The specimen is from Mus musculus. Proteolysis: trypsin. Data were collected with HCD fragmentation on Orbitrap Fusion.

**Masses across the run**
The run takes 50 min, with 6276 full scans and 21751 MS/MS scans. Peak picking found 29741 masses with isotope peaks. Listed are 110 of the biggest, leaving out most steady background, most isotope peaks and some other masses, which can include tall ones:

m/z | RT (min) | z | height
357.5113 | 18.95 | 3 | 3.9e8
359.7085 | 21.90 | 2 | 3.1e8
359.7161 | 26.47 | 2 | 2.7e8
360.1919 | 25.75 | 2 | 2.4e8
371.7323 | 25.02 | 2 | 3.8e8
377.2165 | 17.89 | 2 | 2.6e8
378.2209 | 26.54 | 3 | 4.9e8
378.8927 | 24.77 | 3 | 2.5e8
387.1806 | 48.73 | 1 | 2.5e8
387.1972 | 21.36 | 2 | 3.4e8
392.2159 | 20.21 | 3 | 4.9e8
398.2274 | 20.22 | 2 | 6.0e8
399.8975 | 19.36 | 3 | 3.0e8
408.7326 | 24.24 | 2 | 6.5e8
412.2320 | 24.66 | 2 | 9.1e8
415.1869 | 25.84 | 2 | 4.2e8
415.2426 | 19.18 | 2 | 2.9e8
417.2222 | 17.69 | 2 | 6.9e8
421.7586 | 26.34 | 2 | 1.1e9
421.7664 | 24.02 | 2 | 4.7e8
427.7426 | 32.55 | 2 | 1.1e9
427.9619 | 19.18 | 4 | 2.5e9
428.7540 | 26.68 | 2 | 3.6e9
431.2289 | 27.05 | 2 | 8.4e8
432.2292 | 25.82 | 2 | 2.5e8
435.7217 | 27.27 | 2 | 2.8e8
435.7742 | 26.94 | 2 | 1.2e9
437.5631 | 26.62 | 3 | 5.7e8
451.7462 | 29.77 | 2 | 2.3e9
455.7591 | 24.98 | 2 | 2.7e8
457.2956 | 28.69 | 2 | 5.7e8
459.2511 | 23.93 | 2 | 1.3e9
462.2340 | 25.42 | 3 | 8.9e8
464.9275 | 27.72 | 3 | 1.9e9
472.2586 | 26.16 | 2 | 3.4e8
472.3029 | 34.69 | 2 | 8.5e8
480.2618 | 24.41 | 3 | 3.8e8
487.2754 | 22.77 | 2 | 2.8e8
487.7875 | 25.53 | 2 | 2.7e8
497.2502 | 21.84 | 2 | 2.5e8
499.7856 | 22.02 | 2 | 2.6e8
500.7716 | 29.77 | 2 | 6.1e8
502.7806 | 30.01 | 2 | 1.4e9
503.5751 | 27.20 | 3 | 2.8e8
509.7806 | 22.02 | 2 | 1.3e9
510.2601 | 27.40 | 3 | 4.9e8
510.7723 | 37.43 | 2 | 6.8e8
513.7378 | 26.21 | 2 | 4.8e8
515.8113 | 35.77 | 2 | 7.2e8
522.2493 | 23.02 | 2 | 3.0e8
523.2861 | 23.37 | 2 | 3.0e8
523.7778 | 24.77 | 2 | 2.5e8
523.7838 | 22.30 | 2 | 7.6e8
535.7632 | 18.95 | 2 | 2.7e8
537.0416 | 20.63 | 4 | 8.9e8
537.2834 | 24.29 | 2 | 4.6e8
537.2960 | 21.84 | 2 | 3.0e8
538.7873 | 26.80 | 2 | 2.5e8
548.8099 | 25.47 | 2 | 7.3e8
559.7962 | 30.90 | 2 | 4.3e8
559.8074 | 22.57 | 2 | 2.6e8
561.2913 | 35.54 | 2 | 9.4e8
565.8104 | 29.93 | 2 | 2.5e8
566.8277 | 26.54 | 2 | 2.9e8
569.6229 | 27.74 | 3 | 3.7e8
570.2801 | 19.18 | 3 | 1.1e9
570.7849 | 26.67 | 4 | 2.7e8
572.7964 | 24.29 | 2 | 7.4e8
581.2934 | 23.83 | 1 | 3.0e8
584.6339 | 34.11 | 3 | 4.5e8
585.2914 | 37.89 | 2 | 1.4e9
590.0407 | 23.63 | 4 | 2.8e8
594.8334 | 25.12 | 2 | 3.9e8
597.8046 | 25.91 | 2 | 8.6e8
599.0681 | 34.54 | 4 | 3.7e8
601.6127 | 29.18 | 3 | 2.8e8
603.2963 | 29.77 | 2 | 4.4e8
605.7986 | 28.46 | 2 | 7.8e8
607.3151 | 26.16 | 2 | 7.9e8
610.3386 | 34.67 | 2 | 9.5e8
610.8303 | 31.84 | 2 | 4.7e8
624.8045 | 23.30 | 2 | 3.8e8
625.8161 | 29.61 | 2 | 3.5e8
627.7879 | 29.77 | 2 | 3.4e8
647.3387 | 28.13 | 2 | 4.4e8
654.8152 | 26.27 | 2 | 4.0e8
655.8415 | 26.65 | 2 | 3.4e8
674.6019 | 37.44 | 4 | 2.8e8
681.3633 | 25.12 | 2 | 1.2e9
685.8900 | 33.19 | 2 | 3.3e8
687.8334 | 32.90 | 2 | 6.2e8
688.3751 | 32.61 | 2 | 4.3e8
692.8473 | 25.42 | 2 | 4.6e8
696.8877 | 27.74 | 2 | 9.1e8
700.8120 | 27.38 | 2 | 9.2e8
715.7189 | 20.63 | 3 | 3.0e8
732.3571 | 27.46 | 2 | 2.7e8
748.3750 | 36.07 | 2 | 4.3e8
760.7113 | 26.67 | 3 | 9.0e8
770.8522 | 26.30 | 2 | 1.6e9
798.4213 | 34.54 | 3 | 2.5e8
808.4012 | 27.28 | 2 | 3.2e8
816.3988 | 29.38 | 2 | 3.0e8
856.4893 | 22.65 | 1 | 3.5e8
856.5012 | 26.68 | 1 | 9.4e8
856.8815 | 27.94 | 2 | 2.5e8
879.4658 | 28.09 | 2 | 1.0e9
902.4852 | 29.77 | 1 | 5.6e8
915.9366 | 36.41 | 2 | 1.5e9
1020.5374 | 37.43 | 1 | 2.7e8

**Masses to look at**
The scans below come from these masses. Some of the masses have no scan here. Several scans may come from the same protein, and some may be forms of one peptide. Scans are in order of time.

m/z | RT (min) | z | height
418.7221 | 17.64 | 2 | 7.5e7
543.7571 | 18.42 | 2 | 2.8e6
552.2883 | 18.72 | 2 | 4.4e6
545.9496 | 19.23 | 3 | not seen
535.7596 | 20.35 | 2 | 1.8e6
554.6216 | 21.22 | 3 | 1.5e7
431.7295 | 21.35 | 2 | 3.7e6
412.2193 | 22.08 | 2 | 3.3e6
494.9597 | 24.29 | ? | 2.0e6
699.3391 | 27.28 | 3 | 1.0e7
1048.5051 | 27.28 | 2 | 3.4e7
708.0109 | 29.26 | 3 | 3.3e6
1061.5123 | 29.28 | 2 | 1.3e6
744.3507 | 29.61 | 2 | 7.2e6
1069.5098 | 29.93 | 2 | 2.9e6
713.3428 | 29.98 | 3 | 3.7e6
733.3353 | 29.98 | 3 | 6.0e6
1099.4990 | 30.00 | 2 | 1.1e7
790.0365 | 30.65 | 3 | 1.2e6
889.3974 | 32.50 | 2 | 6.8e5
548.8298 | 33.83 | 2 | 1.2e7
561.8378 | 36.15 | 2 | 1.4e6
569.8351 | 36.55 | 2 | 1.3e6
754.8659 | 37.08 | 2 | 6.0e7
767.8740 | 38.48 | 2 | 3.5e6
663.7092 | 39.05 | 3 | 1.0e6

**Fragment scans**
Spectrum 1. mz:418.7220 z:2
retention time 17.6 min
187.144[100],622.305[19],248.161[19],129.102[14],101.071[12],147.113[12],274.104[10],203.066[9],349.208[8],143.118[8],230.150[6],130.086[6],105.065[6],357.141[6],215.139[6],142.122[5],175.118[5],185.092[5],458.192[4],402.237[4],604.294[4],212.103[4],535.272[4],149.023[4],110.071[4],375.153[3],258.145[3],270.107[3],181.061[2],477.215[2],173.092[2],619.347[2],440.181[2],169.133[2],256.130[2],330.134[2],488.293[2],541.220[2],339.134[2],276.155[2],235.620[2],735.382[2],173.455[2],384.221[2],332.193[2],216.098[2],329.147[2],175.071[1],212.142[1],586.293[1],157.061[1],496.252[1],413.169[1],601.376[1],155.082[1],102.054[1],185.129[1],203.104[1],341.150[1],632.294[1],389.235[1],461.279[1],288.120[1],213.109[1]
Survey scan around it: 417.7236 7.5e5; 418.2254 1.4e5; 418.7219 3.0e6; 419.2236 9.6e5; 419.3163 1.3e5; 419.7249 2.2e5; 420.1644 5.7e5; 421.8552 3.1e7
Peak labels: 147.11 is y1+ +K, 248.16 is y2+ +T, 349.21 is y3+ +T, 535.27 is y5+ +DA, 622.31 is y6+ +S, 735.38 is y7+ +L, 215.14 is b2+ +TL, 129.10 is y1-H2O+, 130.09 is y1-NH3+, 230.15 is y2-H2O+, 402.24 is y4-H2O+, 604.29 is y6-H2O+, 187.14 is a2+, 155.08 is int(AT-H2O), 173.09 is int(AT), 175.07 is int(SD-CO), 185.09 is int(TT-H2O), 203.07 is int(SD), 203.10 is int(TT), 270.11 is int(DAT-H2O), 274.10 is int(SDA), 288.12 is int(DAT), 375.15 is int(SDAT)
Peptide: TLSDATTK
Conf.: secure
From: CYFIP-related Rac1 interactor B (Cyrib, Q921M7)

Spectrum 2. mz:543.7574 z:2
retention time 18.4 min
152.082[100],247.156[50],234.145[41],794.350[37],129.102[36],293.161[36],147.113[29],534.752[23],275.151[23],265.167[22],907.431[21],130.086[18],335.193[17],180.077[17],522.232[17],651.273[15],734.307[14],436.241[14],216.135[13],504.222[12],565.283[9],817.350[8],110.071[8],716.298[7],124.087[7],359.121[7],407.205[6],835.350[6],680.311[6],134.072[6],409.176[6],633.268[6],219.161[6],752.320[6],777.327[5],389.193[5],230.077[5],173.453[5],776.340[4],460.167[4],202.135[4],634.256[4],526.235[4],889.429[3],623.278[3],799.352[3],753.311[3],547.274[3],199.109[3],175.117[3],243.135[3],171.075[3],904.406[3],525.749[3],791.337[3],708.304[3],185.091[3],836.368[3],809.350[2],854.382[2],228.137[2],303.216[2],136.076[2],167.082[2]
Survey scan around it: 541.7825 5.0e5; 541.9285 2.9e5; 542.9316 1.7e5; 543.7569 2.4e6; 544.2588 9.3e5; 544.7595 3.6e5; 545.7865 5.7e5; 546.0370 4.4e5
Peak labels: 147.11 is y1+ +K, 234.15 is y2+ +S, 335.19 is y3+ +T, 436.24 is y4+ +T, 565.28 is y5+ +E, 680.31 is y6+ +D, 794.35 is y7+ +N, 907.43 is y8+ +L, 180.08 is b1+ +[Acetyl]-H, 293.16 is b2+ +L, 407.21 is b3+ +N, 522.23 is b4+ +D, 651.27 is b5+ +E, 752.32 is b6+ +T, 129.10 is y1-H2O+, 130.09 is y1-NH3+, 216.14 is y2-H2O+, 547.27 is y5-H2O+, 776.34 is y7-H2O+, 777.33 is y7-NH3+, 889.43 is y8-H2O+, 275.15 is b2-H2O+, 389.19 is b3-H2O+, 504.22 is b4-H2O+, 633.27 is b5-H2O+, 734.31 is b6-H2O+, 152.08 is a1+, 265.17 is a2+, 623.28 is a5+, 534.75 is parent-H2O++, 228.14 is int(LN), 230.08 is int(ND), 359.12 is int(NDE), 460.17 is int(NDET), 110.07 is imm(H)
Peptide: [Acetyl]-HLNDETTSK
Conf.: probable
From: CYFIP-related Rac1 interactor B (Cyrib, Q921M7)

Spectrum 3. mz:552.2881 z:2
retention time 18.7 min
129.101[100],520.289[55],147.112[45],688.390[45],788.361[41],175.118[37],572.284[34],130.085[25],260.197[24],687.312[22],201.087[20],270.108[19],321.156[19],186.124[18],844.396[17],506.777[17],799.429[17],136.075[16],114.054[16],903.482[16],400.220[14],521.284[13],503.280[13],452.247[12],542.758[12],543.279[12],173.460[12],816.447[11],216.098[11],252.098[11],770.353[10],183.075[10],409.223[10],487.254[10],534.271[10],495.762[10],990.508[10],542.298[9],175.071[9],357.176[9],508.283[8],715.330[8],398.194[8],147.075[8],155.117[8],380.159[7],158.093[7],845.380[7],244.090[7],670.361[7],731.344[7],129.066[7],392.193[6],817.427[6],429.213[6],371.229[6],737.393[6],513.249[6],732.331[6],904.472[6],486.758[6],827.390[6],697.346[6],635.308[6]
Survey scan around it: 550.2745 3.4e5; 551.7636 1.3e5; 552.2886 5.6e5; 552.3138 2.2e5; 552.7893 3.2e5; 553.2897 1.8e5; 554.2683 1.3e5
Peak labels: 147.11 is y1+ +K, 260.20 is y2+ +L, 503.28 is y4+ +NE, 688.39 is y6+ +GK, 816.45 is y7+ +Q, 903.48 is y8+ +S, 452.25 is y8++, 990.51 is y9+ +S, 495.76 is y9++, 114.05 is b1+ +[Acetyl]-A, 201.09 is b2+ +S, 715.33 is b7+, 844.40 is b8+ +E, 129.10 is y1-H2O+, 130.09 is y1-NH3+, 371.23 is y3-H2O+, 799.43 is y7-NH3+, 400.22 is y7-NH3++, 486.76 is y9-H2O++, 487.25 is y9-NH3++, 183.08 is b2-H2O+, 270.11 is b3-H2O+, 543.28 is parent-H2O++, 357.18 is int(NEL)
Peptide: [Acetyl]-ASSQGKNELK
Conf.: secure
From: PI-PLC X domain-containing protein 3 (Plcxd3, Q8BLJ3)

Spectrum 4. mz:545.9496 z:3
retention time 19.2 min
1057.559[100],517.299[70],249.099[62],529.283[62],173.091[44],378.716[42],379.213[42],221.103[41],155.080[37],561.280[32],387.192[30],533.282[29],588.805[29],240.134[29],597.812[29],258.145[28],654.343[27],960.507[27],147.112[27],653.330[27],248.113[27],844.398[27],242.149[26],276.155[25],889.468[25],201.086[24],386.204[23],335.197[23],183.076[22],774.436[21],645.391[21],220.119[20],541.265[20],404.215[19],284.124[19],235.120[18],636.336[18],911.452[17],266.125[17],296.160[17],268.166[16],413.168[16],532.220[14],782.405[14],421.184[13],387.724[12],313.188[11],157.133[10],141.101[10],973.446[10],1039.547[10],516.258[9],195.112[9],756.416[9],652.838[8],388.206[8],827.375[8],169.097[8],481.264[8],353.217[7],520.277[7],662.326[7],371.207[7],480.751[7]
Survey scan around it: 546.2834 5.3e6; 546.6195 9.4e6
Peak labels: 147.11 is y1+ +K, 276.16 is y2+ +E, 404.22 is y3+ +Q, 517.30 is y4+ +L, 645.39 is y5+ +K, 774.44 is y6+ +E, 387.72 is y6++, 889.47 is y7+ +D, 960.51 is y8+ +A, 480.75 is y8++, 1057.56 is y9+ +P, 529.28 is y9++, 597.81 is y10++ +H, 201.09 is b2+ +EA, 258.15 is y2-H2O+, 386.20 is y3-H2O+, 387.19 is y3-NH3+, 756.42 is y6-H2O+, 378.72 is y6-H2O++, 379.21 is y6-NH3++, 1039.55 is y9-H2O+, 520.28 is y9-H2O++, 588.81 is y10-H2O++, 652.84 is y11-H2O++, 653.33 is y11-NH3++, 183.08 is b2-H2O+, 296.16 is b3-H2O+, 561.28 is b5-H2O+, 844.40 is b8-H2O+, 973.45 is b9-H2O+, 173.09 is a2+, 141.10 is int(PA-CO), 169.10 is int(PA), 235.12 is int(HP), 242.15 is int(IQ), 266.13 is int(QH), 284.12 is int(PAD), 313.19 is int(AIQ), 413.17 is int(PADE), 421.18 is int(HPAD), 541.27 is int(PADEK), 654.34 is int(PADEKL)
Peptide: EAIQHPADEKLQEK
Conf.: secure
From: CYFIP-related Rac1 interactor B (Cyrib, Q921M7)

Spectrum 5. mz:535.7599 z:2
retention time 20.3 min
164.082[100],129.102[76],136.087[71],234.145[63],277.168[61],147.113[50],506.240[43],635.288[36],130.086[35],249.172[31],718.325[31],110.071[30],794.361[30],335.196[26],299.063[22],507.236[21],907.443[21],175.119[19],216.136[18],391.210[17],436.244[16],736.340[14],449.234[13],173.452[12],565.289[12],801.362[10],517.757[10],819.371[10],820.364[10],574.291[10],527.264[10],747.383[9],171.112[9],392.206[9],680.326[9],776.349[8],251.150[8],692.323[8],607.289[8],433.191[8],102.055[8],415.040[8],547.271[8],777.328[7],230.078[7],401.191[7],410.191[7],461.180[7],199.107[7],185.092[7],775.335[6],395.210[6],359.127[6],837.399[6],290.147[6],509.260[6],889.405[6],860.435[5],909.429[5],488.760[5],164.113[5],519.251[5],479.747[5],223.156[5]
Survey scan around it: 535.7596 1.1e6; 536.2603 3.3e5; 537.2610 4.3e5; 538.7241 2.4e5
Against scan 2, the neutral mass is about 15.99 Da lighter. Shared peaks include scan 2's y1+, y2+, y3+, y4+, y5+, y6+, y7+ and y8+. Moved by the same mass: that scan's b1+ to 164.08, b2+ to 277.17, b3+ to 391.21, b4+ to 506.24, b5+ to 635.29.
Peak labels: 147.11 is y1+ +K, 234.15 is y2+ +S, 335.20 is y3+ +T, 436.24 is y4+ +T, 565.29 is y5+ +E, 680.33 is y6+ +D, 794.36 is y7+ +N, 907.44 is y8+ +L, 164.08 is b1+ +[Delta:H(2)C(2)]-H, 277.17 is b2+ +L, 391.21 is b3+ +N, 506.24 is b4+ +D, 635.29 is b5+ +E, 736.34 is b6+ +T, 129.10 is y1-H2O+, 130.09 is y1-NH3+, 216.14 is y2-H2O+, 547.27 is y5-H2O+, 776.35 is y7-H2O+, 777.33 is y7-NH3+, 718.33 is b6-H2O+, 819.37 is b7-H2O+, 820.36 is b7-NH3+, 410.19 is b7-H2O++, 136.09 is a1+, 249.17 is a2+, 607.29 is a5+, 230.08 is int(ND), 102.06 is imm(E), 110.07 is imm(H)
Peptide: [Delta:H(2)C(2)]-HLNDETTSK
Conf.: probable
From: CYFIP-related Rac1 interactor B (Cyrib, Q921M7)

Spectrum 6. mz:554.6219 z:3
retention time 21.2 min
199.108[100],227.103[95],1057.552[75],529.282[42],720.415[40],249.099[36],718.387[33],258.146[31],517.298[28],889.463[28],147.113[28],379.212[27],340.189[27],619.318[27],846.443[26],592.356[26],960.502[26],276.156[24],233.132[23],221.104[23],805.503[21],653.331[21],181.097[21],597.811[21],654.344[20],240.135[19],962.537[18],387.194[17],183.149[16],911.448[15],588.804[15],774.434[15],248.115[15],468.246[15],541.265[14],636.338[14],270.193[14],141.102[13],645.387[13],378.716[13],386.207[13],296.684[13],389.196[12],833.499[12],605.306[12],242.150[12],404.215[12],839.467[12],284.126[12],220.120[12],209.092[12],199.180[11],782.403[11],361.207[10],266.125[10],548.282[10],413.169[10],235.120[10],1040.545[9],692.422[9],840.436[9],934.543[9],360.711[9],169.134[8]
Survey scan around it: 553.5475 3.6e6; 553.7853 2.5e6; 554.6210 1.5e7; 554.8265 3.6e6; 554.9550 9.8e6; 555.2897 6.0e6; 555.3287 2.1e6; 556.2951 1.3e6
Relative to scan 4, this peptide measures about 26.02 Da heavier. Shared peaks include that scan's y4+, y5+, y6+, y7+, y8+, y9+, y9++ and y10++. Shifted by that mass: that scan's b2+ to 227.10.
Peak labels: 147.11 is y1+ +K, 276.16 is y2+ +E, 404.22 is y3+ +Q, 517.30 is y4+ +L, 645.39 is y5+ +K, 774.43 is y6+ +E, 889.46 is y7+ +D, 960.50 is y8+ +A, 1057.55 is y9+ +P, 529.28 is y9++, 597.81 is y10++ +H, 718.39 is y12++ +IQ, 227.10 is b2+ +[Delta:H(2)C(2)]-EA, 340.19 is b3+ +I, 468.25 is b4+ +Q, 605.31 is b5+ +H, 258.15 is y2-H2O+, 386.21 is y3-H2O+, 378.72 is y6-H2O++, 379.21 is y6-NH3++, 588.80 is y10-H2O++, 653.33 is y11-NH3++, 209.09 is b2-H2O+, 199.11 is a2+, 235.12 is int(HP), 242.15 is int(IQ), 266.13 is int(QH), 284.13 is int(PAD), 413.17 is int(PADE), 541.27 is int(PADEK), 654.34 is int(PADEKL)
Peptide: [Delta:H(2)C(2)]-EAIQHPADEKLQEK
Conf.: probable
From: CYFIP-related Rac1 interactor B (Cyrib, Q921M7)

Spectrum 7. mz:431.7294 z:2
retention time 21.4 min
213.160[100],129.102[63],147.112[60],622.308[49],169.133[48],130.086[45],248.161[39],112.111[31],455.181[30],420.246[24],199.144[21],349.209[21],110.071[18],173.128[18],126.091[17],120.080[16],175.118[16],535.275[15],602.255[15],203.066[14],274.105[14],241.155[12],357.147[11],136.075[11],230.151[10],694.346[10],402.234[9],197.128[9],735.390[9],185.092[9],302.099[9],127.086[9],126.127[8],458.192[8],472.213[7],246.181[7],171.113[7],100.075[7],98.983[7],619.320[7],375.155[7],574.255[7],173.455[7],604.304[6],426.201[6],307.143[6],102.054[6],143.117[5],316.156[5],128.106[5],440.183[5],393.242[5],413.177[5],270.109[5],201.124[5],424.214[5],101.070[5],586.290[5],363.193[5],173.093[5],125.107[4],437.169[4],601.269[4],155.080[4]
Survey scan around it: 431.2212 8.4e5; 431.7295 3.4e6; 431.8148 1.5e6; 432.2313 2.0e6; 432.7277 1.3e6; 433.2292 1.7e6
Compared with scan 1, the neutral mass is about 26.01 Da heavier. Recurring here: scan 1's y1+, y2+, y3+, y5+, y6+ and y7+. Shifted by that mass: that scan's b2+ to 241.16.
Peak labels: 147.11 is y1+ +K, 248.16 is y2+ +T, 349.21 is y3+ +T, 420.25 is y4+ +A, 535.28 is y5+ +D, 622.31 is y6+ +S, 735.39 is y7+ +L, 241.16 is b2+ +[Delta:H(2)C(2)]-TL, 129.10 is y1-H2O+, 130.09 is y1-NH3+, 230.15 is y2-H2O+, 402.23 is y4-H2O+, 100.08 is a1+, 213.16 is a2+, 173.09 is int(AT), 173.13 is int(LS-CO), 201.12 is int(LS), 203.07 is int(SD), 274.11 is int(SDA), 375.16 is int(SDAT)
Peptide: [Delta:H(2)C(2)]-TLSDATTK
Conf.: probable
From: CYFIP-related Rac1 interactor B (Cyrib, Q921M7)

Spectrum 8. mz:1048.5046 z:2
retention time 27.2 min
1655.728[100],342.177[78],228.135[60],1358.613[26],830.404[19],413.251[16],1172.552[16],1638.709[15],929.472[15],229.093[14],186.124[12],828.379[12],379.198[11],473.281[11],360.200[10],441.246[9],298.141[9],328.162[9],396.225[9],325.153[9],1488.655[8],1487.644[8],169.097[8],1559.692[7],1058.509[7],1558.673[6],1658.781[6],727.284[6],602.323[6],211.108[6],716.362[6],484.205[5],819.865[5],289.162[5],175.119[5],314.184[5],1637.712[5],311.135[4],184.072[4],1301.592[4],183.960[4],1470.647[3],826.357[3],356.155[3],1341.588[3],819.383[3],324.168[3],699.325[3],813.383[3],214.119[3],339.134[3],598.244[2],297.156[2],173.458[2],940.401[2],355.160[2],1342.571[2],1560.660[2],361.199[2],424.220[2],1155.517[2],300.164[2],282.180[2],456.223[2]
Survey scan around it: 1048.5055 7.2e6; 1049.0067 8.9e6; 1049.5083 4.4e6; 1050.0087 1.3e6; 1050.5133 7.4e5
Peak labels: 175.12 is y1+ +R, 289.16 is y2+ +N, 360.20 is y3+ +A, 473.28 is y4+ +L, 602.32 is y5+ +E, 716.36 is y6+ +N, 830.40 is y7+ +N, 929.47 is y8+ +V, 1058.51 is y9+ +E, 1172.55 is y10+ +N, 1301.59 is y11+ +E, 1358.61 is y12+ +G, 1487.64 is y13+ +E, 1558.67 is y14+ +A, 1655.73 is y15+ +P, 828.38 is y15++, 228.14 is b2+ +IN, 342.18 is b3+ +N, 441.25 is b4+ +V, 699.33 is y6-NH3+, 813.38 is y7-NH3+, 1155.52 is y10-NH3+, 1341.59 is y12-NH3+, 1470.65 is y13-NH3+, 1637.71 is y15-H2O+, 1638.71 is y15-NH3+, 819.38 is y15-H2O++, 819.87 is y15-NH3++, 211.11 is b2-NH3+, 324.17 is b3-H2O+, 325.15 is b3-NH3+, 424.22 is b4-NH3+, 314.18 is a3+, 413.25 is a4+, 169.10 is int(PA), 186.12 is int(NV-CO), 214.12 is int(NV), 229.09 is int(NN), 328.16 is int(NNV), 355.16 is int(PAEG), 598.24 is int(PAEGEN), 1488.66 is y13+ iso1
Peptide: INNVPAEGENEVNNELANR
Conf.: secure
From: CYFIP-related Rac1 interactor B (Cyrib, Q921M7)

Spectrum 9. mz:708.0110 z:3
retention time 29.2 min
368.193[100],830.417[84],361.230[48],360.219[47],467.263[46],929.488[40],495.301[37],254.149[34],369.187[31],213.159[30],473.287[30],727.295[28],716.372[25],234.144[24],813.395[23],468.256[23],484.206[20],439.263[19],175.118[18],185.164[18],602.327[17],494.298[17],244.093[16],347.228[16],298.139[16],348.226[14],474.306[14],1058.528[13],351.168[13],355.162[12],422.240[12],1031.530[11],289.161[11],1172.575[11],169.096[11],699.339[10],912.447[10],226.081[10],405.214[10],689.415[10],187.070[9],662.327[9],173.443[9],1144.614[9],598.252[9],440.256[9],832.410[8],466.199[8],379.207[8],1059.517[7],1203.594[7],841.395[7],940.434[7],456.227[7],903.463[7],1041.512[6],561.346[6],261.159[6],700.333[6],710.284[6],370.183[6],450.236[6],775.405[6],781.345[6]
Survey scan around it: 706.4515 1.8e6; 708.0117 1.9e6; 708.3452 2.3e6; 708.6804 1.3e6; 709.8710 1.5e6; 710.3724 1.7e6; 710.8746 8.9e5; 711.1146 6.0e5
Compared with scan 8, the neutral mass is about 26.02 Da heavier. Recurring here: scan 8's y2+, y4+, y5+, y6+, y7+, y8+, y9+ and y10+. Shifted by that mass: that scan's b2+ to 254.15, b3+ to 368.19, b4+ to 467.26.
Peak labels: 175.12 is y1+ +R, 289.16 is y2+ +N, 473.29 is y4+ +LA, 602.33 is y5+ +E, 716.37 is y6+ +N, 830.42 is y7+ +N, 929.49 is y8+ +V, 1058.53 is y9+ +E, 1172.58 is y10+ +N, 254.15 is b2+ +[Delta:H(2)C(2)]-IN, 368.19 is b3+ +N, 467.26 is b4+ +V, 699.34 is y6-NH3+, 813.40 is y7-NH3+, 912.45 is y8-NH3+, 1041.51 is y9-NH3+, 351.17 is b3-NH3+, 450.24 is b4-NH3+, 169.10 is int(PA), 187.07 is int(EG), 226.08 is int(EN-H2O), 244.09 is int(EN), 298.14 is int(PAE), 355.16 is int(PAEG), 484.21 is int(PAEGE), 598.25 is int(PAEGEN)
Peptide: [Delta:H(2)C(2)]-INNVPAEGENEVNNELANR
Conf.: probable
From: CYFIP-related Rac1 interactor B (Cyrib, Q921M7)

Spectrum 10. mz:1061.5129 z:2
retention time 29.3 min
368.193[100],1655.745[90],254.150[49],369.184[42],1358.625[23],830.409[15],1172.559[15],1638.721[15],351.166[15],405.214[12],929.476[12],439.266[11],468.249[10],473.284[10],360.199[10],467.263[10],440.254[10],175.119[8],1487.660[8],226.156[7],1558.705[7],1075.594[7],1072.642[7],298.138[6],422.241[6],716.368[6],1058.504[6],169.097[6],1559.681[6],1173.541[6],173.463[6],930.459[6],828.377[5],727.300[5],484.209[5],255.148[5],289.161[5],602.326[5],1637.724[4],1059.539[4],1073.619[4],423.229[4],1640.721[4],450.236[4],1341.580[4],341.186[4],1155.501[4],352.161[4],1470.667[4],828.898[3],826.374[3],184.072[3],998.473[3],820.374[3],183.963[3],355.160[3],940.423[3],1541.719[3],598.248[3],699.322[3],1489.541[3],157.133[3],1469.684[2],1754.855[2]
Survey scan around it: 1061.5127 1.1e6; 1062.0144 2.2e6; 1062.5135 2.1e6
Same neutral mass as scan 9, in a different charge state and at about the same time. Recurring here: that scan's y2+, y4+, y5+, y6+, y7+, y8+, y9+ and y10+.
Peak labels: 175.12 is y1+ +R, 289.16 is y2+ +N, 360.20 is y3+ +A, 473.28 is y4+ +L, 602.33 is y5+ +E, 716.37 is y6+ +N, 830.41 is y7+ +N, 929.48 is y8+ +V, 1058.50 is y9+ +E, 1172.56 is y10+ +N, 1358.63 is y12+ +GE, 1487.66 is y13+ +E, 1558.71 is y14+ +A, 1655.75 is y15+ +P, 828.38 is y15++, 1754.86 is y16+ +V, 254.15 is b2+ +[Delta:H(2)C(2)]-IN, 368.19 is b3+ +N, 467.26 is b4+ +V, 1341.58 is y12-NH3+, 1637.72 is y15-H2O+, 1638.72 is y15-NH3+, 351.17 is b3-NH3+, 450.24 is b4-NH3+, 226.16 is a2+, 439.27 is a4+, 169.10 is int(PA), 298.14 is int(PAE), 355.16 is int(PAEG), 598.25 is int(PAEGEN)
Peptide: [Delta:H(2)C(2)]-INNVPAEGENEVNNELANR
Conf.: favoured
From: CYFIP-related Rac1 interactor B (Cyrib, Q921M7), if the peptide is right

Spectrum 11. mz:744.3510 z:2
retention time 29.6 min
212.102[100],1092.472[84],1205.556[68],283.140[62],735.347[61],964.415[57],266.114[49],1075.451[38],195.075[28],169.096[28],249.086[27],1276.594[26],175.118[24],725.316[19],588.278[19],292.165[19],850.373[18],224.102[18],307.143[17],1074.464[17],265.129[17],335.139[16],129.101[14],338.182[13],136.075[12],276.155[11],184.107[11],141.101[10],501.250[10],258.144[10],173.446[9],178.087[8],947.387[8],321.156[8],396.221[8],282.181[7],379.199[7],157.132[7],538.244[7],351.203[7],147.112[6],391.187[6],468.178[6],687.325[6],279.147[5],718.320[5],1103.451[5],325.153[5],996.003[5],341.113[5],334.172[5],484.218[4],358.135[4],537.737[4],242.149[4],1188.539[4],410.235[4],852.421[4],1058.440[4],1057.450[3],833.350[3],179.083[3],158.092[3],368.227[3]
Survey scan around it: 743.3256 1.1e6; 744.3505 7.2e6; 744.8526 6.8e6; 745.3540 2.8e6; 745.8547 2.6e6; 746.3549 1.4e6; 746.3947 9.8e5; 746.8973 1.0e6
Peak labels: 175.12 is y1+ +R, 338.18 is y2+ +Y, 501.25 is y3+ +Y, 588.28 is y4+ +S, 735.35 is y5+ +F, 850.37 is y6+ +D, 964.42 is y7+ +N, 1092.47 is y8+ +Q, 1205.56 is y9+ +I, 1276.59 is y10+ +A, 687.33 is y11++ +P, 212.10 is b2+ +NP, 283.14 is b3+ +A, 396.22 is b4+ +I, 158.09 is y1-NH3+, 321.16 is y2-NH3+, 484.22 is y3-NH3+, 718.32 is y5-NH3+, 833.35 is y6-NH3+, 947.39 is y7-NH3+, 1074.46 is y8-H2O+, 1075.45 is y8-NH3+, 537.74 is y8-H2O++, 1188.54 is y9-NH3+, 195.08 is b2-NH3+, 265.13 is b3-H2O+, 266.11 is b3-NH3+, 379.20 is b4-NH3+, 184.11 is a2+, 368.23 is a4+, 141.10 is int(PA-CO), 169.10 is int(PA), 242.15 is int(IQ), 282.18 is int(PAI), 358.14 is int(QND), 136.08 is imm(Y)
Peptide: NPAIQNDFSYYR
Conf.: secure
From: CYFIP-related Rac1 interactor B (Cyrib, Q921M7) (or a close relative)

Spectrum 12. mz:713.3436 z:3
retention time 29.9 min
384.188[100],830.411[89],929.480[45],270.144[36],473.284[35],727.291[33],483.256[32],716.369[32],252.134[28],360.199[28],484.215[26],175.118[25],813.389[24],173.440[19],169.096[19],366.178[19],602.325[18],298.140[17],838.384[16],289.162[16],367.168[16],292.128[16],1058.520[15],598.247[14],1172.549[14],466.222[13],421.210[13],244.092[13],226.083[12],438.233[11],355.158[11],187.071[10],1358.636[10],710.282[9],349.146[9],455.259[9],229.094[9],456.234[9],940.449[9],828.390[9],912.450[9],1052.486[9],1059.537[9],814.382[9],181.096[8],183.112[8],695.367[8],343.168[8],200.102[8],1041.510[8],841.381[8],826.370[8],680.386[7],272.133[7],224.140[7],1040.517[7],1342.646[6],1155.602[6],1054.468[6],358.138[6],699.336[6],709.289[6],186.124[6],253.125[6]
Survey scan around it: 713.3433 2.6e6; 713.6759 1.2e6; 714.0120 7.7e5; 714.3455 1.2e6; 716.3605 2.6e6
Against scan 8, this peptide measures about 42.01 Da heavier. Shared peaks include that scan's y4+, y5+, y6+, y7+, y8+, y9+, y12+ and y15++. Moved by the same mass: that scan's b2+ to 270.14, b3+ to 384.19, b4+ to 483.26.
Peak labels: 175.12 is y1+ +R, 289.16 is y2+ +N, 360.20 is y3+ +A, 473.28 is y4+ +L, 602.33 is y5+ +E, 716.37 is y6+ +N, 830.41 is y7+ +N, 929.48 is y8+ +V, 1058.52 is y9+ +E, 1358.64 is y12+ +GEN, 828.39 is y15++ +PAE, 270.14 is b2+ +[Acetyl]-IN, 384.19 is b3+ +N, 483.26 is b4+ +V, 272.13 is y2-NH3+, 699.34 is y6-NH3+, 813.39 is y7-NH3+, 912.45 is y8-NH3+, 456.23 is y8-H2O++, 1040.52 is y9-H2O+, 252.13 is b2-H2O+, 366.18 is b3-H2O+, 455.26 is a4+, 169.10 is int(PA), 187.07 is int(EG), 226.08 is int(EN-H2O), 229.09 is int(NN), 244.09 is int(EN), 298.14 is int(PAE), 355.16 is int(PAEG), 358.14 is int(NNE), 598.25 is int(PAEGEN)
Peptide: [Acetyl]-INNVPAEGENEVNNELANR
Conf.: probable
From: CYFIP-related Rac1 interactor B (Cyrib, Q921M7)

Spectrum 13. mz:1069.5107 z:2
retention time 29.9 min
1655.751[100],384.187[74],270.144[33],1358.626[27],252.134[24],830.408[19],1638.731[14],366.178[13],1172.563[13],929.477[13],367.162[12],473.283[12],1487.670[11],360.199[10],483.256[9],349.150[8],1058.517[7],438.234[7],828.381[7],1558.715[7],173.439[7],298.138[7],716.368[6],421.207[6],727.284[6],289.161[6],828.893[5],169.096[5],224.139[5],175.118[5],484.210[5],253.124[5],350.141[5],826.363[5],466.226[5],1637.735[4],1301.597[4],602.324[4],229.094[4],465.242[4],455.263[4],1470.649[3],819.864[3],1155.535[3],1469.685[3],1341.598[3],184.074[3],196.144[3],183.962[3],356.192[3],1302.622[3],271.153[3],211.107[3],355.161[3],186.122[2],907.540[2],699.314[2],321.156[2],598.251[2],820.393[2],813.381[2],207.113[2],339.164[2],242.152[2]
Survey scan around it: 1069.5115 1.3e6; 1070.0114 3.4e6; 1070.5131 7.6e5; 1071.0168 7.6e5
The same neutral mass as scan 12, in a different charge state and at about the same time. Recurring here: scan 12's y4+, y5+, y6+, y7+, y8+, y9+, y12+ and y15++.
Peak labels: 175.12 is y1+ +R, 289.16 is y2+ +N, 360.20 is y3+ +A, 473.28 is y4+ +L, 602.32 is y5+ +E, 716.37 is y6+ +N, 830.41 is y7+ +N, 929.48 is y8+ +V, 1058.52 is y9+ +E, 1172.56 is y10+ +N, 1301.60 is y11+ +E, 1358.63 is y12+ +G, 1487.67 is y13+ +E, 1558.72 is y14+ +A, 1655.75 is y15+ +P, 828.38 is y15++, 270.14 is b2+ +[Acetyl]-IN, 384.19 is b3+ +N, 483.26 is b4+ +V, 271.15 is y2-H2O+, 813.38 is y7-NH3+, 1155.54 is y10-NH3+, 1341.60 is y12-NH3+, 1470.65 is y13-NH3+, 1637.74 is y15-H2O+, 1638.73 is y15-NH3+, 819.86 is y15-NH3++, 252.13 is b2-H2O+, 366.18 is b3-H2O+, 367.16 is b3-NH3+, 465.24 is b4-H2O+, 466.23 is b4-NH3+, 242.15 is a2+, 356.19 is a3+, 455.26 is a4+, 169.10 is int(PA), 229.09 is int(NN), 298.14 is int(PAE), 355.16 is int(PAEG)
Peptide: [Acetyl]-INNVPAEGENEVNNELANR
Conf.: favoured
From: CYFIP-related Rac1 interactor B (Cyrib, Q921M7), if the peptide is right

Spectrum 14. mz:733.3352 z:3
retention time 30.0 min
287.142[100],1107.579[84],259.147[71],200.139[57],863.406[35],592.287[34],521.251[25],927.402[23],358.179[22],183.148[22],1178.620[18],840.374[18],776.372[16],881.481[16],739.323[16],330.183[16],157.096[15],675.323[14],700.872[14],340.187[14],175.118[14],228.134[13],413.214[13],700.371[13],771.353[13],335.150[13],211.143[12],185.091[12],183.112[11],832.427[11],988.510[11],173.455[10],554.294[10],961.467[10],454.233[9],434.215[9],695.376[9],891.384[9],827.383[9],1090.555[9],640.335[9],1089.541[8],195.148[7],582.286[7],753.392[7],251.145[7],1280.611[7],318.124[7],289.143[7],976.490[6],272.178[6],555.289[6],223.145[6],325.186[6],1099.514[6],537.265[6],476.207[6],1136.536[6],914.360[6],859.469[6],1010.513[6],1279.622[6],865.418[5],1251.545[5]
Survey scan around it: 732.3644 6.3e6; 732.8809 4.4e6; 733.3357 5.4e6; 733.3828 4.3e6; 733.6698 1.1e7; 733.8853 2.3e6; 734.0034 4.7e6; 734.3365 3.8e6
Peak labels: 175.12 is y1+ +R, 335.15 is y2+ +C[Carbamidomethyl], 434.22 is y3+ +V, 521.25 is y4+ +S, 592.29 is y5+ +A, 739.32 is y6+ +M[Oxidation], 840.37 is y7+ +T, 927.40 is y8+ +S, 228.13 is b2+ +NL, 325.19 is b3+ +P, 318.12 is y2-NH3+, 675.32 is y6-CH4SO+, 776.37 is y7-CH4SO+, 863.41 is y8-CH4SO+, 976.49 is y9-CH4SO+, 1251.55 is y11-CH4SO+, 200.14 is a2+, 340.19 is int(PIE), 454.23 is int(PIEN)
Peptide: NLPIENTTDC[Carbamidomethyl]LSTM[Oxidation]ASVC[Carbamidomethyl]R
Conf.: secure
From: CYFIP-related Rac1 interactor B (Cyrib, Q921M7)

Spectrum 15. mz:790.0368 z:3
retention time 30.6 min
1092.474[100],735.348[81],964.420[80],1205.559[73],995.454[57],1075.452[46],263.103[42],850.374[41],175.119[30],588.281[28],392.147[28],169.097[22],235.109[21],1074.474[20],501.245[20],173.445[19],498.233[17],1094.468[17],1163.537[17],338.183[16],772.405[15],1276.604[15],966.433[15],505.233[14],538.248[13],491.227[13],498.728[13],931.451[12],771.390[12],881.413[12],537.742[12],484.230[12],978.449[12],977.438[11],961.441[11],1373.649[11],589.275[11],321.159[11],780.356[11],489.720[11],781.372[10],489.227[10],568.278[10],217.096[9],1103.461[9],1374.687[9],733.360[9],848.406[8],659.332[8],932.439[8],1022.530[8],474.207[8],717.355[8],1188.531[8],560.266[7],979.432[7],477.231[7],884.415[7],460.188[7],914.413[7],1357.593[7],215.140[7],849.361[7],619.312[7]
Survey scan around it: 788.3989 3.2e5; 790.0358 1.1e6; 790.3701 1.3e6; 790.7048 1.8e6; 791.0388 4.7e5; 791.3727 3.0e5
Relative to scan 11, this peptide measures about 880.40 Da heavier. Shared peaks include that scan's y2+, y3+, y4+, y5+, y6+, y7+, y8+ and y9+. Shifted by that mass: that scan's b3+ to 1163.54 (b10+ here).
Peak labels: 175.12 is y1+ +R, 338.18 is y2+ +Y, 501.25 is y3+ +Y, 588.28 is y4+ +S, 735.35 is y5+ +F, 850.37 is y6+ +D, 964.42 is y7+ +N, 1092.47 is y8+ +Q, 1205.56 is y9+ +I, 1373.65 is y11+ +PA, 932.44 is y15++, 263.10 is b2+ +FD, 392.15 is b3+ +E, 505.23 is b4+ +L, 780.36 is b6+ +KM[Oxidation], 881.41 is b7+ +T, 995.45 is b8+ +N, 498.23 is b8++, 1163.54 is b10+ +PA, 321.16 is y2-NH3+, 474.21 is y7-NH3++, 1075.45 is y8-NH3+, 1188.53 is y9-NH3+, 931.45 is b8-CH4SO+, 977.44 is b8-H2O+, 489.23 is b8-H2O++, 489.72 is b8-NH3++, 537.74 is b9-H2O++, 538.25 is b9-NH3++, 235.11 is a2+, 169.10 is int(PA), 460.19 is int(M[Oxidation]TNP), 491.23 is int(KM[Oxidation]TN), 978.45 is b8-H2O+ iso1
Peptide: FDELKM[Oxidation]TNPAIQNDFSYYR
Conf.: secure
From: CYFIP-related Rac1 interactor B (Cyrib, Q921M7)

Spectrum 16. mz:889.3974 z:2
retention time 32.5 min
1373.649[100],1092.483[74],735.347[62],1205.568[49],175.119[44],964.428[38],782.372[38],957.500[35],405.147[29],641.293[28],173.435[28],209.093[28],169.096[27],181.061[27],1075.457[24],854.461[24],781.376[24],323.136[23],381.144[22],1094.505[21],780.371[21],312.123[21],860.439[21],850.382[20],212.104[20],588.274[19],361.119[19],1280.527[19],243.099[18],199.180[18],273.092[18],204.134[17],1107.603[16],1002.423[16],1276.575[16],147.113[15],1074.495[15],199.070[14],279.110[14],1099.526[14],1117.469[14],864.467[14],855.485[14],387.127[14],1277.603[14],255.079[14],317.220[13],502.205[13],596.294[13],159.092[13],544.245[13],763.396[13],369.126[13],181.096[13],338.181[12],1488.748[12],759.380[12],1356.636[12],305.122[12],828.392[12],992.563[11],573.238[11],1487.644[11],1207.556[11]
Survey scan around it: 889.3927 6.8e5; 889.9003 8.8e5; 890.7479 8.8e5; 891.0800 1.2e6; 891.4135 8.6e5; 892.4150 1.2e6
Compared with scan 15, the neutral mass is about 590.31 Da lighter. Recurring here: scan 15's y2+, y4+, y5+, y6+, y7+, y8+, y9+ and y11+. Moved by the same mass: scan 15's b8+ to 405.15 (b3+ here), b10+ to 573.24 (b5+ here).
Peak labels: 175.12 is y1+ +R, 338.18 is y2+ +Y, 588.27 is y4+ +SY, 735.35 is y5+ +F, 850.38 is y6+ +D, 964.43 is y7+ +N, 1092.48 is y8+ +Q, 1205.57 is y9+ +I, 1276.58 is y10+ +A, 1373.65 is y11+ +P, 405.15 is b3+ +[Acetyl]-M[Oxidation]TN, 502.21 is b4+ +P, 573.24 is b5+ +A, 1075.46 is y8-NH3+, 1356.64 is y11-NH3+, 273.09 is b2-H2O+, 387.13 is b3-H2O+
Peptide: [Acetyl]-M[Oxidation]TNPAIQNDFSYYR
Conf.: probable
From: CYFIP-related Rac1 interactor B (Cyrib, Q921M7)

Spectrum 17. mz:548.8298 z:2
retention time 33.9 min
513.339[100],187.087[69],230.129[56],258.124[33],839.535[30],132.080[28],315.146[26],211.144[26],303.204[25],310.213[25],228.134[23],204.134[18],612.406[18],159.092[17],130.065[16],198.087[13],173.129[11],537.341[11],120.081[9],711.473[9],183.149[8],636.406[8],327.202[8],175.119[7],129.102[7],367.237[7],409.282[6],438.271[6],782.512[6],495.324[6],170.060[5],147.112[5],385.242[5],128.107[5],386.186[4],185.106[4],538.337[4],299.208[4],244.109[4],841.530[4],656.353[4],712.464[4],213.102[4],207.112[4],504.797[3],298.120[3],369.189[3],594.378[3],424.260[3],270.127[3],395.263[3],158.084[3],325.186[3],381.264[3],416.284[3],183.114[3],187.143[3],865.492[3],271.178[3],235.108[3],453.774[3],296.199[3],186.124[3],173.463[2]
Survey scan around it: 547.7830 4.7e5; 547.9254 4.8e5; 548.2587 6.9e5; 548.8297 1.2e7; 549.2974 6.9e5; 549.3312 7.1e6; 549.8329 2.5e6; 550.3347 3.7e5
Peak labels: 147.11 is y1+ +K, 204.13 is y2+ +G, 303.20 is y3+ +V, 416.28 is y4+ +L, 513.34 is y5+ +P, 612.41 is y6+ +V, 711.47 is y7+ +V, 782.51 is y8+ +A, 839.54 is y9+ +G, 258.12 is b2+ +AW, 315.15 is b3+ +G, 386.19 is b4+ +A, 129.10 is y1-H2O+, 186.12 is y2-H2O+, 504.80 is y10-NH3++, 230.13 is a2+, 183.15 is int(PL-CO), 211.14 is int(PL), 228.13 is int(GAV), 244.11 is int(WG), 296.20 is int(VVP), 310.21 is int(VPL), 327.20 is int(GAVV), 409.28 is int(VVPL), 159.09 is imm(W)
Peptide: AWGAVVPLVGK
Conf.: secure
From: CYFIP-related Rac1 interactor B (Cyrib, Q921M7)

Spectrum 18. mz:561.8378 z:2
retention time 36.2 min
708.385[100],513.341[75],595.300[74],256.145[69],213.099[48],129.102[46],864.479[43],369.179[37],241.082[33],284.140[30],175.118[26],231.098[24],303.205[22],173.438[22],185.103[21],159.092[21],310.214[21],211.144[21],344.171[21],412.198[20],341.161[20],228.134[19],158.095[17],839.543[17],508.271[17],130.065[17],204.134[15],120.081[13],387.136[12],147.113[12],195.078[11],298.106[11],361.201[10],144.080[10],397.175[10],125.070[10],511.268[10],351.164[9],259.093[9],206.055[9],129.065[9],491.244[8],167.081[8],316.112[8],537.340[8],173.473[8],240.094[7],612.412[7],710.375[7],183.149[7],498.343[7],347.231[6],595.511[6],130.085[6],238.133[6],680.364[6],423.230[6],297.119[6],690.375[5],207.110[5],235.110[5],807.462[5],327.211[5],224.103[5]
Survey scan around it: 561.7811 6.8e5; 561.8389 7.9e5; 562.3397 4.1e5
Relative to scan 17, this peptide measures about 26.02 Da heavier. Recurring here: scan 17's y1+, y2+, y3+, y5+, y6+ and y9+. Shifted by that mass: scan 17's b2+ to 284.14, b3+ to 341.16, b4+ to 412.20.
Peak labels: 147.11 is y1+ +K, 204.13 is y2+ +G, 303.21 is y3+ +V, 513.34 is y5+ +PL, 612.41 is y6+ +V, 839.54 is y9+ +GAV, 284.14 is b2+ +[Delta:H(2)C(2)]-AW, 341.16 is b3+ +G, 412.20 is b4+ +A, 511.27 is b5+ +V, 129.10 is y1-H2O+, 130.09 is y1-NH3+, 256.15 is a2+, 228.13 is int(GAV), 310.21 is int(VPL), 159.09 is imm(W)
Peptide: [Delta:H(2)C(2)]-AWGAVVPLVGK
Conf.: probable
From: CYFIP-related Rac1 interactor B (Cyrib, Q921M7)

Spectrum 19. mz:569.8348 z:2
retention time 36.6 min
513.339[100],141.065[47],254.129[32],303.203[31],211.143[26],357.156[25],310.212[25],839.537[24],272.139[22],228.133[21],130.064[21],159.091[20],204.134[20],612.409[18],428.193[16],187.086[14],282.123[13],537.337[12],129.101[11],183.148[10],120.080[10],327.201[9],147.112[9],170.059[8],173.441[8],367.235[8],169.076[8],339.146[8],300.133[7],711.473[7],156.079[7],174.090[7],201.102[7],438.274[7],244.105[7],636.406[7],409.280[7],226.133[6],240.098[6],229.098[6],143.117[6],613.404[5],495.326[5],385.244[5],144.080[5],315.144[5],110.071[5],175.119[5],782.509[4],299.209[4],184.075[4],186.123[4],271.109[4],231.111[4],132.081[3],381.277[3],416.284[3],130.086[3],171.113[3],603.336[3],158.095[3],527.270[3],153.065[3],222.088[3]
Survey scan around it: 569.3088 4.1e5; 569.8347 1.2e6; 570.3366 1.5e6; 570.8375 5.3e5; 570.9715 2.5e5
Against scan 17, this peptide measures about 42.01 Da heavier. Shared peaks include that scan's y2+, y3+, y4+, y5+, y6+, y7+, y8+ and y9+. Shifted by that mass: that scan's b2+ to 300.13, b3+ to 357.16, b4+ to 428.19.
Peak labels: 147.11 is y1+ +K, 204.13 is y2+ +G, 303.20 is y3+ +V, 416.28 is y4+ +L, 513.34 is y5+ +P, 612.41 is y6+ +V, 711.47 is y7+ +V, 782.51 is y8+ +A, 839.54 is y9+ +G, 300.13 is b2+ +[Acetyl]-AW, 357.16 is b3+ +G, 428.19 is b4+ +A, 527.27 is b5+ +V, 129.10 is y1-H2O+, 130.09 is y1-NH3+, 186.12 is y2-H2O+, 282.12 is b2-H2O+, 339.15 is b3-H2O+, 272.14 is a2+, 143.12 is int(AV-CO), 171.11 is int(AV), 183.15 is int(PL-CO), 211.14 is int(PL), 228.13 is int(GAV), 310.21 is int(VPL), 315.14 is int(WGA), 327.20 is int(GAVV), 367.24 is int(AVVP), 409.28 is int(VVPL), 159.09 is imm(W)
Peptide: [Acetyl]-AWGAVVPLVGK
Conf.: probable
From: CYFIP-related Rac1 interactor B (Cyrib, Q921M7)

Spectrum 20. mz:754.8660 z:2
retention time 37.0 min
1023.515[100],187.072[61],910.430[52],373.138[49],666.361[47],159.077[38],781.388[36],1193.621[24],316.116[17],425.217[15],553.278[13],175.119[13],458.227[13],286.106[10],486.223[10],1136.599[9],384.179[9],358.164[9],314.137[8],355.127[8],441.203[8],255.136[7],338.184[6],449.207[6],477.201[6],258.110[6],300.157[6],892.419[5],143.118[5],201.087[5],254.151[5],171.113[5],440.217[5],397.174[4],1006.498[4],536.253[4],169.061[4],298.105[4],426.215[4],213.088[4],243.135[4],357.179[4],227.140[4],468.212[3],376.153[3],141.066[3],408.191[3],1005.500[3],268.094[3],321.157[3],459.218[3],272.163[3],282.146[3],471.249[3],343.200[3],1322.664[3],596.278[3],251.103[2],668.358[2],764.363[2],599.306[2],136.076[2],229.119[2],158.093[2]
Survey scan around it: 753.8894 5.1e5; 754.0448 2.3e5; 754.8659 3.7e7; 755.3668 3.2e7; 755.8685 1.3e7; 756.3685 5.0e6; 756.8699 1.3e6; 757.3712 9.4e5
Peak labels: 175.12 is y1+ +R, 338.18 is y2+ +Y, 425.22 is y3+ +S, 553.28 is y4+ +Q, 666.36 is y5+ +L, 781.39 is y6+ +D, 910.43 is y7+ +E, 1023.52 is y8+ +L, 1136.60 is y9+ +I, 1193.62 is y10+ +G, 1322.66 is y11+ +E, 187.07 is b2+ +DA, 316.12 is b3+ +E, 373.14 is b4+ +G, 486.22 is b5+ +I, 599.31 is b6+ +L, 158.09 is y1-NH3+, 321.16 is y2-NH3+, 408.19 is y3-NH3+, 536.25 is y4-NH3+, 764.36 is y6-NH3+, 892.42 is y7-H2O+, 1005.50 is y8-H2O+, 1006.50 is y8-NH3+, 169.06 is b2-H2O+, 298.11 is b3-H2O+, 355.13 is b4-H2O+, 468.21 is b5-H2O+, 159.08 is a2+, 458.23 is a5+, 143.12 is int(GI-CO), 171.11 is int(GI), 201.09 is int(AE), 229.12 is int(DL), 243.14 is int(LE), 251.10 is int(SY), 258.11 is int(AEG), 282.15 is int(EGI-H2O), 300.16 is int(EGI), 357.18 is int(DLQ), 358.16 is int(LED), 471.25 is int(ILED), 136.08 is imm(Y)
Peptide: DAEGILEDLQSYR
Conf.: secure
From: CYFIP-related Rac1 interactor B (Cyrib, Q921M7)

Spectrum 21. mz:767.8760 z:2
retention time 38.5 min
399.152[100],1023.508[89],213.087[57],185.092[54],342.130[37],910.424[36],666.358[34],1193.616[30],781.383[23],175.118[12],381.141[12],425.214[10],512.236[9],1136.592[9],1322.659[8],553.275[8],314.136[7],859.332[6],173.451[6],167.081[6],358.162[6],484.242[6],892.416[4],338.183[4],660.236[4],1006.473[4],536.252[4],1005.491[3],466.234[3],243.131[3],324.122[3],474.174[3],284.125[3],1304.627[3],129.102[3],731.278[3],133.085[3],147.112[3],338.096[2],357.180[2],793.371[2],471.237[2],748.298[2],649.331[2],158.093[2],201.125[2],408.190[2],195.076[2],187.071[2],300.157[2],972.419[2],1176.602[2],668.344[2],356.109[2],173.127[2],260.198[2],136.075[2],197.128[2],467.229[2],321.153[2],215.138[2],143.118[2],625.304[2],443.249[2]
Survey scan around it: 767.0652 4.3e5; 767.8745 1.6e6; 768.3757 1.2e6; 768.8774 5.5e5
Relative to scan 20, the neutral mass is about 26.02 Da heavier. Shared peaks include scan 20's y4+, y5+, y6+, y7+, y8+, y9+, y10+ and y11+. Moved by the same mass: scan 20's b2+ to 213.09, b3+ to 342.13, b4+ to 399.15, b5+ to 512.24.
Peak labels: 175.12 is y1+ +R, 338.18 is y2+ +Y, 425.21 is y3+ +S, 553.28 is y4+ +Q, 666.36 is y5+ +L, 781.38 is y6+ +D, 910.42 is y7+ +E, 1023.51 is y8+ +L, 1136.59 is y9+ +I, 1193.62 is y10+ +G, 1322.66 is y11+ +E, 213.09 is b2+ +[Delta:H(2)C(2)]-DA, 342.13 is b3+ +E, 399.15 is b4+ +G, 512.24 is b5+ +I, 158.09 is y1-NH3+, 321.15 is y2-NH3+, 408.19 is y3-NH3+, 536.25 is y4-NH3+, 649.33 is y5-NH3+, 892.42 is y7-H2O+, 1005.49 is y8-H2O+, 1006.47 is y8-NH3+, 1176.60 is y10-NH3+, 195.08 is b2-H2O+, 324.12 is b3-H2O+, 381.14 is b4-H2O+, 185.09 is a2+, 314.14 is a3+, 484.24 is a5+, 187.07 is int(EG), 300.16 is int(EGI), 357.18 is int(DLQ), 358.16 is int(LED), 136.08 is imm(Y)
Peptide: [Delta:H(2)C(2)]-DAEGILEDLQSYR
Conf.: probable
From: CYFIP-related Rac1 interactor B (Cyrib, Q921M7)

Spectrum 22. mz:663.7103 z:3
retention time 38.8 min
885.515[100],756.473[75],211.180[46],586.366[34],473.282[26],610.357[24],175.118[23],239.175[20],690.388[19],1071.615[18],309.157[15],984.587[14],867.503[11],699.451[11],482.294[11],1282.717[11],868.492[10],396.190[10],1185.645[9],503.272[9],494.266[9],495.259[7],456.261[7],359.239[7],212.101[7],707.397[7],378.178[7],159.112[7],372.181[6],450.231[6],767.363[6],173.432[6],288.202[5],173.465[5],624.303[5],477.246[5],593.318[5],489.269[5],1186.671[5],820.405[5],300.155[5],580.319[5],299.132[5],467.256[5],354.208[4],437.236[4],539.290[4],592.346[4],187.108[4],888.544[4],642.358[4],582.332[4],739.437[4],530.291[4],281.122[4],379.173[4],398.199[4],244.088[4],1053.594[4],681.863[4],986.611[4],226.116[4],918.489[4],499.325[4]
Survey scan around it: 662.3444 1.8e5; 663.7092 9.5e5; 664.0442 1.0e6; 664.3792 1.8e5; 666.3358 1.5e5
Peak labels: 175.12 is y1+ +R, 288.20 is y2+ +L, 359.24 is y3+ +A, 473.28 is y4+ +N, 586.37 is y5+ +L, 699.45 is y6+ +L, 756.47 is y7+ +G, 885.52 is y8+ +E, 984.59 is y9+ +V, 1071.62 is y10+ +S, 1185.65 is y11+ +N, 1282.72 is y12+ +P, 690.39 is y13++ +P, 239.18 is b2+ +[Delta:H(2)C(2)]-VL, 482.29 is b4+ +KD, 610.36 is b5+ +Q, 354.21 is b6++ +P, 503.27 is b9++ +PNS, 456.26 is y4-NH3+, 739.44 is y7-NH3+, 867.50 is y8-H2O+, 868.49 is y8-NH3+, 1053.59 is y10-H2O+, 681.86 is y13-NH3++, 592.35 is b5-H2O+, 494.27 is b9-H2O++, 211.18 is a2+, 159.11 is int(SV-CO), 187.11 is int(SV), 212.10 is int(PN), 300.16 is int(EGL), 309.16 is int(PPN), 396.19 is int(PPNS), 495.26 is int(PPNSV), 624.30 is int(PPNSVE)
Peptide: [Delta:H(2)C(2)]-VLKDQPPNSVEGLLNALR
Conf.: probable
From: CYFIP-related Rac1 interactor B (Cyrib, Q921M7)

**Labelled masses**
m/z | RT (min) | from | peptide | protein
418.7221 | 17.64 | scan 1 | TLSDATTK | Cyrib
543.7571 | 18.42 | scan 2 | [Acetyl]-HLNDETTSK | Cyrib
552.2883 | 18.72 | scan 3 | [Acetyl]-ASSQGKNELK | Plcxd3
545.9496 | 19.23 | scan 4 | EAIQHPADEKLQEK | Cyrib
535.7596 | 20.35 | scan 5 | [Delta:H(2)C(2)]-HLNDETTSK | Cyrib
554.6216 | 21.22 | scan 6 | [Delta:H(2)C(2)]-EAIQHPADEKLQEK | Cyrib
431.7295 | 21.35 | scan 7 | [Delta:H(2)C(2)]-TLSDATTK | Cyrib
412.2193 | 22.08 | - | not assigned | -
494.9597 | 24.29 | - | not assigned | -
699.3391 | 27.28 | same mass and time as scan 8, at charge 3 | INNVPAEGENEVNNELANR | Cyrib
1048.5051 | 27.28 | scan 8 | INNVPAEGENEVNNELANR | Cyrib
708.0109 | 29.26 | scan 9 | [Delta:H(2)C(2)]-INNVPAEGENEVNNELANR | Cyrib
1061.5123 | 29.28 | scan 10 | [Delta:H(2)C(2)]-INNVPAEGENEVNNELANR (uncertain) | Cyrib, if the peptide is right
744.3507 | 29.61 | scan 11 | NPAIQNDFSYYR | Cyrib (or a close relative)
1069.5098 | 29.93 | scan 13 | [Acetyl]-INNVPAEGENEVNNELANR (uncertain) | Cyrib, if the peptide is right
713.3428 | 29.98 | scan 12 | [Acetyl]-INNVPAEGENEVNNELANR | Cyrib
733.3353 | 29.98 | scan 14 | NLPIENTTDC[Carbamidomethyl]LSTM[Oxidation]ASVC[Carbamidomethyl]R | Cyrib
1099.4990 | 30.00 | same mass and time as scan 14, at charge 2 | NLPIENTTDC[Carbamidomethyl]LSTM[Oxidation]ASVC[Carbamidomethyl]R | Cyrib
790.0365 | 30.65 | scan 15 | FDELKM[Oxidation]TNPAIQNDFSYYR | Cyrib
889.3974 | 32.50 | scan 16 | [Acetyl]-M[Oxidation]TNPAIQNDFSYYR | Cyrib
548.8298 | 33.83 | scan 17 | AWGAVVPLVGK | Cyrib
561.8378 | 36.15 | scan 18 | [Delta:H(2)C(2)]-AWGAVVPLVGK | Cyrib
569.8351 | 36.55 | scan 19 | [Acetyl]-AWGAVVPLVGK | Cyrib
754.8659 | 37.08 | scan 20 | DAEGILEDLQSYR | Cyrib
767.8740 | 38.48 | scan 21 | [Delta:H(2)C(2)]-DAEGILEDLQSYR | Cyrib
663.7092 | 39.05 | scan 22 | [Delta:H(2)C(2)]-VLKDQPPNSVEGLLNALR | Cyrib

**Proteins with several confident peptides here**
- Scans 1, 2, 4, 5, 6, 7, 8, 9, 11, 12, 14, 15, 16, 17, 18, 19, 20, 21 and 22: 11 peptides of CYFIP-related Rac1 interactor B (Cyrib, Q921M7). These scans cover residues 45-57, 65-89, 142-160, 168-186, 200-207, 214-232, 287-304 and 309-317 of its 324 residues. 1 of the peptides could also come from a close relative. Scans 10 and 13 may belong here too.